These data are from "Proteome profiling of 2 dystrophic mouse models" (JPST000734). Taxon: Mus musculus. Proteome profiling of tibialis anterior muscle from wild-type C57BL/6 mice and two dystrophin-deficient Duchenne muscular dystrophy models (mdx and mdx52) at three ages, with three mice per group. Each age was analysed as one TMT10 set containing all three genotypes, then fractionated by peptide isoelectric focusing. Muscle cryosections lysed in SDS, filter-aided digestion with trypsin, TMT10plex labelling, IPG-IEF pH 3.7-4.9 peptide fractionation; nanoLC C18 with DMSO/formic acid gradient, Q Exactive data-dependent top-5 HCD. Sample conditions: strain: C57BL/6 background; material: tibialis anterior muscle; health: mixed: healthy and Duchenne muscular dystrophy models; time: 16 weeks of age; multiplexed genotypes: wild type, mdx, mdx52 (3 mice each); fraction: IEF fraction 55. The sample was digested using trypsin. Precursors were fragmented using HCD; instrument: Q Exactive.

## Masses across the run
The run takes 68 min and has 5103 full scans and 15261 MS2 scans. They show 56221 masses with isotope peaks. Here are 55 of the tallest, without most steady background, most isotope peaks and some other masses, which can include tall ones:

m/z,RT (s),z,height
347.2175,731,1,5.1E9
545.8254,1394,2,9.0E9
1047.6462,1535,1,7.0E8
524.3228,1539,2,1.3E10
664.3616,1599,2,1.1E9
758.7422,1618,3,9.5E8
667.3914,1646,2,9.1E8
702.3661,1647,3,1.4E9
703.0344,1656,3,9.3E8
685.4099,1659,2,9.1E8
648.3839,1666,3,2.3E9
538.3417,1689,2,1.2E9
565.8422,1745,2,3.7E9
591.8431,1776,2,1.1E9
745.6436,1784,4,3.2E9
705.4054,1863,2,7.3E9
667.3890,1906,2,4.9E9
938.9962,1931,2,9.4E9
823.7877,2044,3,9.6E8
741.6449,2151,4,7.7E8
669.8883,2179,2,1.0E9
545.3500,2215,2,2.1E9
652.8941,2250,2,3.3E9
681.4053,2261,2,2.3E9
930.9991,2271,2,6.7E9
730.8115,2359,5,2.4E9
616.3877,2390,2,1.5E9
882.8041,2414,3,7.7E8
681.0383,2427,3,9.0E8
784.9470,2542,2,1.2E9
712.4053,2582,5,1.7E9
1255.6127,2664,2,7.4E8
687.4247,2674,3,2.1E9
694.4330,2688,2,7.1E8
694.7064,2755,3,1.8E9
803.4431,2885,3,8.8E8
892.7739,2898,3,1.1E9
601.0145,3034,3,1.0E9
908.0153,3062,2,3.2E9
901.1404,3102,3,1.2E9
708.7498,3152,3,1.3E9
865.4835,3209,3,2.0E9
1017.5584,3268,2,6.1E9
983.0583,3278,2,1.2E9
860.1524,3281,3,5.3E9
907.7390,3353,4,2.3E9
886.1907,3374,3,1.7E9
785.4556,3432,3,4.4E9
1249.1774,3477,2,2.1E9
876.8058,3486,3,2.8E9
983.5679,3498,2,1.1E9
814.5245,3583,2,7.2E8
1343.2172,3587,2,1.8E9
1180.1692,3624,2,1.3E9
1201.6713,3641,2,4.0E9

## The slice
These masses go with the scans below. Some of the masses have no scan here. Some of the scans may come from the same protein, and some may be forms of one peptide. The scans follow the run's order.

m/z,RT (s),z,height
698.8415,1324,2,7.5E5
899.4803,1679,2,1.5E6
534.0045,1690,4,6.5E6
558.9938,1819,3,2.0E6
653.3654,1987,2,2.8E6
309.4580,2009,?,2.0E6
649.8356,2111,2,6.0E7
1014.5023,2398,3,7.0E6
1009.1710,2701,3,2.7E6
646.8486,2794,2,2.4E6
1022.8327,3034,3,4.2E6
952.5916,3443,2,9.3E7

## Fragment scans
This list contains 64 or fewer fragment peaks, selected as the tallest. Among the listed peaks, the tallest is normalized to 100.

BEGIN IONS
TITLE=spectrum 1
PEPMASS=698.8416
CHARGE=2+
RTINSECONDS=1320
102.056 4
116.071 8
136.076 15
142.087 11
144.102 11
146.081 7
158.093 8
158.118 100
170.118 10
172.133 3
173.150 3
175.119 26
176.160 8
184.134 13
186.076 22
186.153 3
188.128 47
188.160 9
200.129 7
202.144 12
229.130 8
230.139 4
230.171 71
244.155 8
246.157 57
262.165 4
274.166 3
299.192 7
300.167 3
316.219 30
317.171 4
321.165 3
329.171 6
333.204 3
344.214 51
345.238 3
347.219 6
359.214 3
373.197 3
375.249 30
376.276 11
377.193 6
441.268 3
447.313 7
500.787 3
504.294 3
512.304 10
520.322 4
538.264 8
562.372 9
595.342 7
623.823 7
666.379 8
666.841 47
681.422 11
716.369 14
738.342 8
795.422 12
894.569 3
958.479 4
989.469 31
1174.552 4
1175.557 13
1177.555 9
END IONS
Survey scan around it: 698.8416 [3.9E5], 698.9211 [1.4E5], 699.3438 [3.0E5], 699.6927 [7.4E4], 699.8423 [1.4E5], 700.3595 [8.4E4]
Interpreted peaks:
102.056 → Imm-E
136.076 → Imm-Y
158.093 → y(1)-NH3
175.119 → y(1)
229.130 → y(2)-NH3
230.171 → cleaved tag
246.157 → y(2)
316.219 → a(1)
344.214 → b(1)
441.268 → b(2)
512.304 → b(3)
538.264 → y(4)
595.342 → b(4)-CH4SO
666.379 → b(5)-CH4SO
666.841 → precursor-CH4SO++
738.342 → y(6)
795.422 → b(6)-CH4SO
958.479 → b(7)-CH4SO
989.469 → y(9)-CH4SO
Potential peptides:
1. (tmt)-NPAM(ox)AEYEAR: 0.99
From: E3 ubiquitin-protein ligase XIAP (Xiap, Q60989)

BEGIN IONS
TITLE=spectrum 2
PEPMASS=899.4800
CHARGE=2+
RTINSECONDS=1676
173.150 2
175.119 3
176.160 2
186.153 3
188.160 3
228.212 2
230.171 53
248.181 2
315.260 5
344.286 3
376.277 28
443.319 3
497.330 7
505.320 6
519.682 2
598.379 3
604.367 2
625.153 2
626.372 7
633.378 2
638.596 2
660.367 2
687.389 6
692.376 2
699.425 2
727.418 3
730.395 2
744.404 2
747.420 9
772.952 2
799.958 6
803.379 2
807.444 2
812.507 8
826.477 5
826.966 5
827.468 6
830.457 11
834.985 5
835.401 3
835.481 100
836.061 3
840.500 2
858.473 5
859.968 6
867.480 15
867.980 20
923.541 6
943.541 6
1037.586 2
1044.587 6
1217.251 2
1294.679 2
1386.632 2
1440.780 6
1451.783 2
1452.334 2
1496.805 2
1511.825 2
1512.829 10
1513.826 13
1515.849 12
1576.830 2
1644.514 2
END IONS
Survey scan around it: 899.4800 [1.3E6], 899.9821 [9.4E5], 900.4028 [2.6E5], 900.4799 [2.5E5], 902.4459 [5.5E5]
Interpreted peaks: no ion series assigned
Potential peptides: unidentified

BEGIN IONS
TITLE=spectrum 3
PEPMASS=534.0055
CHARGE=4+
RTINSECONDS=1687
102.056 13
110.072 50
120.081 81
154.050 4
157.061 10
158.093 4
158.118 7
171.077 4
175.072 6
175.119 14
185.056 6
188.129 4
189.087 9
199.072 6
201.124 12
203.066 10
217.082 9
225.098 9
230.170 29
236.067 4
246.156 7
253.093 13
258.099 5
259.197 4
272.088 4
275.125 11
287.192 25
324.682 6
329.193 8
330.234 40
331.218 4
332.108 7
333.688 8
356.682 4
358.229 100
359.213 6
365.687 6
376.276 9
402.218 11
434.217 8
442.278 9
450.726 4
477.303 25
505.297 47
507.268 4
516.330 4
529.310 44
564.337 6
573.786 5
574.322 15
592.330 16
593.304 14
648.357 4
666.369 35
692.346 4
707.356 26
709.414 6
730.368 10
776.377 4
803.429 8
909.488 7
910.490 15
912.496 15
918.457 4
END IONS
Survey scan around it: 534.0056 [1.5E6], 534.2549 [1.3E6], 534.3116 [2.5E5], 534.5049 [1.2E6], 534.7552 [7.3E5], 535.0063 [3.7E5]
Interpreted peaks:
102.056 → Imm-E
110.072 → Imm-H
120.081 → Imm-F
158.093 → y(1)-NH3
175.072 → internal-SD-CO
175.119 → y(1)
185.056 → internal-SD-H2O
189.087 → internal-SE-CO
199.072 → internal-SE-H2O
201.124 → internal-SL
203.066 → internal-SD
217.082 → internal-SE
225.098 → internal-HS
230.170 → cleaved tag
246.156 → y(2)
253.093 → internal-DH
259.197 → a(1)
275.125 → internal-HH
287.192 → b(1)
329.193 → y(3)-CH4SO
330.234 → a(2)
332.108 → internal-DSE
333.688 → y(6)-CH4SO++
356.682 → y(6)-H2O++
358.229 → b(2)
365.687 → y(6)++
402.218 → y(7)-CH4SO++
434.217 → y(7)++
442.278 → y(4)-CH4SO
477.303 → a(3)
505.297 → b(3)
529.310 → y(5)-CH4SO
564.337 → a(4)
574.322 → b(4)-H2O
592.330 → b(4)
593.304 → y(5)
666.369 → y(6)-CH4SO
707.356 → b(5)
730.368 → y(6)
776.377 → b(6)-H2O
803.429 → y(7)-CH4SO
918.457 → y(8)-CH4SO
Potential peptides:
1. (tmt)-GAFSDSEDIDHHSLM(ox)AR: 0.99
From: Isoform 3 of Titin (Ttn, A2ASS6-3)

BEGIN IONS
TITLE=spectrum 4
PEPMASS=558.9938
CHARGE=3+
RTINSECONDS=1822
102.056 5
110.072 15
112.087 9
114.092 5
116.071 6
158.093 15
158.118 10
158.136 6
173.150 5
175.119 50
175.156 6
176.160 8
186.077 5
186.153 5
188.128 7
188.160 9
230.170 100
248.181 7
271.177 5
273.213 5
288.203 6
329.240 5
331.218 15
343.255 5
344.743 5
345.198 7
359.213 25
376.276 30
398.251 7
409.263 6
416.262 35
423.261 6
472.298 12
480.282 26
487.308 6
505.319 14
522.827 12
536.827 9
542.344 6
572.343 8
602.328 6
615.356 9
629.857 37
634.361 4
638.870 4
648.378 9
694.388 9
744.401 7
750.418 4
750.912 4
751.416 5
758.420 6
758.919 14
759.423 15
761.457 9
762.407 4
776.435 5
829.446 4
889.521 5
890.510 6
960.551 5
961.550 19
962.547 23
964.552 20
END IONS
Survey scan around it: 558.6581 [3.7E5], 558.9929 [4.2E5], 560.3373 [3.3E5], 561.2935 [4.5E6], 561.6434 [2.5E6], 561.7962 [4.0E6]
Interpreted peaks:
102.056 → Imm-E
112.087 → Imm-R-NH3
158.093 → y(1)-NH3
175.119 → y(1)
230.170 → cleaved tag
271.177 → y(2)-NH3
288.203 → y(2)
331.218 → a(1)
359.213 → b(1)
398.251 → y(3)-H2O
416.262 → y(3)
423.261 → b(3)++
480.282 → b(4)++
536.827 → b(5)++
572.343 → b(6)++
602.328 → y(5)
629.857 → b(7)++
829.446 → y(7)
Potential peptides:
1. (tmt)-EK(tmt)ENIADQLR picked at isotope +1: 0.99
From: Golgb1 protein (Golgb1, B2RWW2)

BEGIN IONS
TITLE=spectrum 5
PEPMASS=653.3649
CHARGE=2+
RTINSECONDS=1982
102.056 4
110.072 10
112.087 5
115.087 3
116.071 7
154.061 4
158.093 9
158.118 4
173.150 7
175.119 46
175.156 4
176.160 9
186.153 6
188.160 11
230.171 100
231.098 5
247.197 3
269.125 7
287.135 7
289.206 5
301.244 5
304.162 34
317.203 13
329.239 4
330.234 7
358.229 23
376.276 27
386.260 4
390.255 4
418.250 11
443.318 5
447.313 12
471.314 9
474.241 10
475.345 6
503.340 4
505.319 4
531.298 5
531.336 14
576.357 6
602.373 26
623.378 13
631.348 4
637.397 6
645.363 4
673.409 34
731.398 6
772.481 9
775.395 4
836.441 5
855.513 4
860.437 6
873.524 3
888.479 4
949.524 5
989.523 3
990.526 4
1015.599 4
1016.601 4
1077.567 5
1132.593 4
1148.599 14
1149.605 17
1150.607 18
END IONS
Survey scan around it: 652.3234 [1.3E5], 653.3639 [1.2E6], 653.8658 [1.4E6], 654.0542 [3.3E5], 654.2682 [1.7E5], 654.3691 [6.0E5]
Interpreted peaks:
102.056 → Imm-E
112.087 → Imm-R-NH3
158.093 → y(1)-NH3
175.119 → y(1)
230.171 → cleaved tag
287.135 → y(2)-NH3
289.206 → a(1)
304.162 → y(2)
317.203 → b(1)
390.255 → a(2)
418.250 → b(2)
503.340 → a(3)
531.336 → b(3)
602.373 → b(4)
673.409 → b(5)
772.481 → b(6)
775.395 → y(7)
855.513 → b(7)-H2O
873.524 → b(7)
888.479 → y(8)
989.523 → y(9)
990.526 → y(9) 13C
Potential peptides:
1. (tmt)-STLAAVTEER: 0.99
From: Golgb1 protein (Golgb1, B2RWW2)

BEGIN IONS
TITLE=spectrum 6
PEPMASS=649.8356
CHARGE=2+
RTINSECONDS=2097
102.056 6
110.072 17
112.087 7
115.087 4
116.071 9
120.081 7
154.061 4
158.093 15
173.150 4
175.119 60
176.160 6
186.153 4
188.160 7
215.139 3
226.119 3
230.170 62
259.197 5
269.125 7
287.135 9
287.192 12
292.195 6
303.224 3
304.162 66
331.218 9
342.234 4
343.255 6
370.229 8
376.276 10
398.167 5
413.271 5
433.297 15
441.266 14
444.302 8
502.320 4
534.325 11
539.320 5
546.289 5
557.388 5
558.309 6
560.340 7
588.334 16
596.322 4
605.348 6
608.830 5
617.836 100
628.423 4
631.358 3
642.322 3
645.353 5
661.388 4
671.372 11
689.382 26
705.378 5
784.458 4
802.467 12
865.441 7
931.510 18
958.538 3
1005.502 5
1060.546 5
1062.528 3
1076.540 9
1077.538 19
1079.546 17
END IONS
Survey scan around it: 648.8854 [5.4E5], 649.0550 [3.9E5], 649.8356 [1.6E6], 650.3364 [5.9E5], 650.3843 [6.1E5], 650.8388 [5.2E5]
Interpreted peaks:
102.056 → Imm-E
112.087 → Imm-R-NH3
120.081 → Imm-F
158.093 → y(1)-NH3
175.119 → y(1)
230.170 → cleaved tag
259.197 → a(1)
287.135 → y(2)-NH3
287.192 → b(1)
304.162 → y(2)
370.229 → b(2)-CH4SO
441.266 → b(3)-CH4SO
546.289 → y(4)
588.334 → b(4)-CH4SO
617.836 → precursor-CH4SO++
689.382 → b(5)-CH4SO
802.467 → b(6)-CH4SO
865.441 → y(7)
931.510 → b(7)-CH4SO
1060.546 → b(8)-CH4SO
Potential peptides:
1. (tmt)-GM(ox)AFTLEER: 0.99
From: NADP-dependent malic enzyme, mitochondrial (Me3, Q8BMF3)

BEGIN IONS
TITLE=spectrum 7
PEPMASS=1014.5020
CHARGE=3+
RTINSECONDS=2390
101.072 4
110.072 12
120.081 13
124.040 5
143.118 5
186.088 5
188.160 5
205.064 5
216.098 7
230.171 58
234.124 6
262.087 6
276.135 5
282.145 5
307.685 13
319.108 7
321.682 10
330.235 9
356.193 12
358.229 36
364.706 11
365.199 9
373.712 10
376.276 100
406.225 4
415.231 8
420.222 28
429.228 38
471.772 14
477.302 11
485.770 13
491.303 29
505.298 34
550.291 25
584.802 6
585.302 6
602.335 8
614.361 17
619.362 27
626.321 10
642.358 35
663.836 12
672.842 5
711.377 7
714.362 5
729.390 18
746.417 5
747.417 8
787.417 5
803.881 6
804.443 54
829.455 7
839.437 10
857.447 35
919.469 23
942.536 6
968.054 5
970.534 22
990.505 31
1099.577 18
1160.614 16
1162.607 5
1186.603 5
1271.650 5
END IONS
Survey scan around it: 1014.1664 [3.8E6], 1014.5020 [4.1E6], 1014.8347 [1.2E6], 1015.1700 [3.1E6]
Interpreted peaks:
101.072 → Imm-Q
110.072 → Imm-H
120.081 → Imm-F
186.088 → internal-QG
205.064 → internal-GM(ox)
216.098 → internal-SQ
230.171 → cleaved tag
262.087 → internal-M(ox)N
276.135 → internal-FQ
319.108 → internal-GM(ox)N
321.682 → b(3)++
330.235 → a(1)
356.193 → b(4)-H2O++
358.229 → b(1)
365.199 → b(4)++
376.276 → y(1)
420.222 → b(5)-H2O++
429.228 → b(5)++
477.302 → a(2)
485.770 → b(6)++
491.303 → y(2)
505.298 → b(2)
550.291 → b(7)++
584.802 → b(8)-H2O++
585.302 → b(8)-H2O++ 13C
602.335 → y(3)-NH3
614.361 → a(3)
619.362 → y(3)
642.358 → b(3)
663.836 → b(10)-H2O++
672.842 → b(10)++
711.377 → b(4)-H2O
729.390 → b(4)
747.417 → y(4)
787.417 → y(5)-NH3
804.443 → y(5)
829.455 → a(5)
839.437 → b(5)-H2O
857.447 → b(5)
919.469 → y(6)
942.536 → a(6)
970.534 → b(6)
990.505 → y(7)
1099.577 → b(7)
1160.614 → y(9)
1186.603 → b(8)
1271.650 → y(10)-NH3
Potential peptides:
1. (tmt)-QFHSQIESTGM(ox)NFQGLAN(deam)GQQDK(tmt) picked at isotope +1: 0.90
From: Isoform 3 of Titin (Ttn, A2ASS6-3)

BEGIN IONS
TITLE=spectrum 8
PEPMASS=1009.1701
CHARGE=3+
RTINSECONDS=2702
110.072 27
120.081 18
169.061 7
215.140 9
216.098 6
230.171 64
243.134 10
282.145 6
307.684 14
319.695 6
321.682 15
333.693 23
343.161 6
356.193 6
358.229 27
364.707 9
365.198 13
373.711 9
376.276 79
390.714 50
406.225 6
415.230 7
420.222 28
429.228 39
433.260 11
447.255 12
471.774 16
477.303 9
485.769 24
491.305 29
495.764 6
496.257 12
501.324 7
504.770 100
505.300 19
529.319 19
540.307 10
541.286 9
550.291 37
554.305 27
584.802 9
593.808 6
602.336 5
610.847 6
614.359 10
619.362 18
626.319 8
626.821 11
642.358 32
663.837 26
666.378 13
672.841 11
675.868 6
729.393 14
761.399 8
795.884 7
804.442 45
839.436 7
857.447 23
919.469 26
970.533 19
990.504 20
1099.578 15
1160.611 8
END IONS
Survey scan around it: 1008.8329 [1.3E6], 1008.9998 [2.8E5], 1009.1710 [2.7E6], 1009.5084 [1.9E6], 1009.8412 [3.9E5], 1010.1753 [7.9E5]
Interpreted peaks:
110.072 → Imm-H
120.081 → Imm-F
215.140 → internal-IE-CO
216.098 → internal-SQ
230.171 → cleaved tag
243.134 → internal-IE
321.682 → b(3)++
356.193 → b(4)-H2O++
358.229 → b(1)
365.198 → b(4)++
376.276 → y(1)
420.222 → b(5)-H2O++
429.228 → b(5)++
477.303 → a(2)
485.769 → b(6)++
491.305 → y(2)
505.300 → b(2)
541.286 → b(7)-H2O++
550.291 → b(7)++
584.802 → b(8)-H2O++
593.808 → b(8)++
602.336 → y(3)-NH3
614.359 → a(3)
619.362 → y(3)
642.358 → b(3)
663.837 → b(10)-H2O++
672.841 → b(10)++
729.393 → b(4)
804.442 → y(5)
839.436 → b(5)-H2O
857.447 → b(5)
919.469 → y(6)
970.533 → b(6)
990.504 → y(7)
1099.578 → b(7)
1160.611 → y(9)
Potential peptides:
1. (tmt)-QFHSQIESTGMNFQGLAN(deam)GQQDK(tmt) picked at isotope +1: 0.90
From: Isoform 3 of Titin (Ttn, A2ASS6-3)

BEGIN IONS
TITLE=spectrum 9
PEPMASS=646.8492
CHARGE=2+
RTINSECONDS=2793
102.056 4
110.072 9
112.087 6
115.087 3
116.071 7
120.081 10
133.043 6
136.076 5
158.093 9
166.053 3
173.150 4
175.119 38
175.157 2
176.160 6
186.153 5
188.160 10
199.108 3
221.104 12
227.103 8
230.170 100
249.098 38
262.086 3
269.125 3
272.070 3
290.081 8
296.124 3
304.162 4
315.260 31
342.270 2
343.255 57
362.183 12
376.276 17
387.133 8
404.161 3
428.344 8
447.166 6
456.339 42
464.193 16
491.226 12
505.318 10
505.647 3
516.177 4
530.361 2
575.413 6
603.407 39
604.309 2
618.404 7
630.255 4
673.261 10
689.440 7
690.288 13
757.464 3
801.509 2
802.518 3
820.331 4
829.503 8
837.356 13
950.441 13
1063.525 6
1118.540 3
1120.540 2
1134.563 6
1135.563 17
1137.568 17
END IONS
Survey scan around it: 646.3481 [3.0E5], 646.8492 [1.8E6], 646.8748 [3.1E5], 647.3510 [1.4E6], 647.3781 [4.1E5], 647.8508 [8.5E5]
Interpreted peaks:
102.056 → Imm-E
112.087 → Imm-R-NH3
120.081 → Imm-F
133.043 → Imm-C(cam)
158.093 → y(1)-NH3
175.119 → y(1)
199.108 → internal-PE-CO
227.103 → internal-PE
230.170 → cleaved tag
262.086 → internal-EC(cam)-CO
272.070 → internal-EC(cam)-H2O
290.081 → internal-EC(cam)
304.162 → y(2)
315.260 → a(1)
343.255 → b(1)
387.133 → internal-PEC(cam)
428.344 → a(2)
447.166 → y(3)-NH3
456.339 → b(2)
464.193 → y(3)
516.177 → internal-PEC(cam)E
575.413 → a(3)
603.407 → b(3)
673.261 → y(5)-NH3
690.288 → y(5)
801.509 → a(5)
820.331 → y(6)-NH3
829.503 → b(5)
837.356 → y(6)
950.441 → y(7)
Potential peptides:
1. (tmt)-LIFPEC(cam)ER: 0.99
From: Guanylate cyclase soluble subunit alpha-1 (Gucy1a1, Q9ERL9)

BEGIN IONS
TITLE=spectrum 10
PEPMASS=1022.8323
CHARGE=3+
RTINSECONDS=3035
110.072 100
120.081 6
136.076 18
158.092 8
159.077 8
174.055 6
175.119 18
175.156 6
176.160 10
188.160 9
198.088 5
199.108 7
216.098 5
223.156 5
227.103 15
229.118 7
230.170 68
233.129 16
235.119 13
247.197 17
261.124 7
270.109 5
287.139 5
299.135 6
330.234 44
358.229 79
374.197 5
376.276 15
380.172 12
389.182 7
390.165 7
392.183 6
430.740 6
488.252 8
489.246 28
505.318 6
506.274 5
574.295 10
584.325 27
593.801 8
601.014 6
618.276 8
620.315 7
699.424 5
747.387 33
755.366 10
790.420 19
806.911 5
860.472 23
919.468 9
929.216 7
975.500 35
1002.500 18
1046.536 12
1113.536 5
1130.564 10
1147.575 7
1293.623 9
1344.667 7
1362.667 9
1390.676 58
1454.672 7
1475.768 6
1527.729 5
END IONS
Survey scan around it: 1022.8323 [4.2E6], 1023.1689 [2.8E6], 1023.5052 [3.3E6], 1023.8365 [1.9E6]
Interpreted peaks:
110.072 → Imm-H
136.076 → Imm-Y
158.092 → y(1)-NH3
159.077 → internal-TG
175.119 → y(1)
198.088 → internal-TGG-H2O
199.108 → internal-PE-CO
216.098 → internal-TGG
227.103 → internal-PE
229.118 → internal-LD
230.170 → cleaved tag
233.129 → internal-PY-CO
235.119 → internal-HP
261.124 → internal-PY
330.234 → a(1)
358.229 → b(1)
389.182 → internal-PYQ
390.165 → internal-PEY
392.183 → internal-YLD
489.246 → y(3)-NH3
506.274 → y(3)
584.325 → b(3)
618.276 → internal-PEYLD
620.315 → y(4)
747.387 → b(4)
790.420 → y(6)
806.911 → b(13)++
860.472 → b(5)
919.468 → y(7)
975.500 → b(6)
1002.500 → y(8)-CH4SO
1046.536 → b(7)
1130.564 → b(8)-NH3
1147.575 → b(8)
1293.623 → y(10)-CH4SO
1344.667 → b(11)-H2O
1362.667 → b(11)
1390.676 → y(11)-CH4SO
1454.672 → y(11)
1475.768 → b(12)
1527.729 → y(12)-CH4SO
Potential peptides:
1. (tmt)-QPEYLDATGGTLHPYQM(ox)EGLNW(diox)LR: 0.80
2. (tmt)-QPEYLDATGGTLHP(ox)YQMEGLNW(diox)LR: 0.05
The site of the modification is ambiguous.
From: Chromodomain-helicase-DNA-binding protein 4 (Chd4, Q6PDQ2)

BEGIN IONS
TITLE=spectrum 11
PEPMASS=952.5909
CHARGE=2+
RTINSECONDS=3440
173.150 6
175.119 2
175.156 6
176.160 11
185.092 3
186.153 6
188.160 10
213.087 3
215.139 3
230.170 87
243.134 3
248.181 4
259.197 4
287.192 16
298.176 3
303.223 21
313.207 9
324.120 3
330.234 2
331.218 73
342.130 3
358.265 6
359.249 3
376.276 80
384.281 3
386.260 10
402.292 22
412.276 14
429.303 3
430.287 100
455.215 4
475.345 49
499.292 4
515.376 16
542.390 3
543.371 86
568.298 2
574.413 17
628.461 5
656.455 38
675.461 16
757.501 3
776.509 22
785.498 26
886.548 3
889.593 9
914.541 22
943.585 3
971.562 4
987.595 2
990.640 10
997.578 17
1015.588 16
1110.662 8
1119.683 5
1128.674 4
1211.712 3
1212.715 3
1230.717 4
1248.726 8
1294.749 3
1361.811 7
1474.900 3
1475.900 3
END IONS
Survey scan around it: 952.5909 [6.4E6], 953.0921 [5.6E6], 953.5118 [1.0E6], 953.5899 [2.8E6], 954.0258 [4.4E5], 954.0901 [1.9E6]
Interpreted peaks:
215.139 → internal-TI
230.170 → cleaved tag
243.134 → internal-IE
303.223 → a(1)
331.218 → b(1)
358.265 → y(1)-H2O
359.249 → y(1)-NH3
376.276 → y(1)
402.292 → a(2)
412.276 → b(2)-H2O
430.287 → b(2)
475.345 → y(2)
515.376 → a(3)
543.371 → b(3)
574.413 → y(3)
628.461 → a(4)
656.455 → b(4)
675.461 → y(4)
757.501 → a(5)
776.509 → y(5)
785.498 → b(5)
886.548 → a(6)
889.593 → y(6)
914.541 → b(6)
943.585 → precursor-H2O++
987.595 → a(7)
990.640 → y(7)
997.578 → b(7)-H2O
1015.588 → b(7)
1110.662 → b(8)-H2O
1119.683 → y(8)
1128.674 → b(8)
1211.712 → b(9)-H2O
1212.715 → b(9)-H2O 13C
1230.717 → y(9)-H2O
1248.726 → y(9)
1361.811 → y(10)
1474.900 → y(11)
1475.900 → y(11) 13C
Potential peptides:
1. (tmt)-TVIIEETITTVVK(tmt): 0.99
From: non-specific serine/threonine protein kinase (Obscn, E9QQ96)

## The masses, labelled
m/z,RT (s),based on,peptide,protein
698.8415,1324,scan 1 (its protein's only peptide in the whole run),(tmt)-NPAM(ox)AEYEAR,Xiap (rests on one peptide)
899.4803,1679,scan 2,unknown,-
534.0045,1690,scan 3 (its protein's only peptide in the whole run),(tmt)-GAFSDSEDIDHHSLM(ox)AR,Ttn (rests on one peptide)
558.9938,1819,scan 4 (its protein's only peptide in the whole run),(tmt)-EK(tmt)ENIADQLR picked at isotope +1,Golgb1 (rests on one peptide)
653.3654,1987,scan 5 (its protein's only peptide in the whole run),(tmt)-STLAAVTEER,Golgb1 (rests on one peptide)
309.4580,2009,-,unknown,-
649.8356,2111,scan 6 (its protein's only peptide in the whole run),(tmt)-GM(ox)AFTLEER,Me3 (rests on one peptide)
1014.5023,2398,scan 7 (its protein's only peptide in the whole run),(tmt)-QFHSQIESTGM(ox)NFQGLAN(deam)GQQDK(tmt) picked at isotope +1,Ttn (rests on one peptide)
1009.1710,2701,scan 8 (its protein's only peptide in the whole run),(tmt)-QFHSQIESTGMNFQGLAN(deam)GQQDK(tmt) picked at isotope +1,Ttn (rests on one peptide)
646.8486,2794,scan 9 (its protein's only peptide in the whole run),(tmt)-LIFPEC(cam)ER,Gucy1a1 (rests on one peptide)
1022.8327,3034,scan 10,(tmt)-QPEYLDATGGTLHPYQM(ox)EGLNW(diox)LR (site uncertain),Chd4
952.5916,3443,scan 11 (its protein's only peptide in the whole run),(tmt)-TVIIEETITTVVK(tmt),Obscn (rests on one peptide)

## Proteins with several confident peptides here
- Scans 3, 7 and 8: 2 peptides of Isoform 3 of Titin (Ttn, A2ASS6-3). These scans cover residues 3429-3445 and 4524-4546 of its 5508 residues.
- Scans 4 and 5: 2 peptides of Golgb1 protein (Golgb1, B2RWW2). These scans cover residues 738-747 and 1219-1228 of its 3238 residues.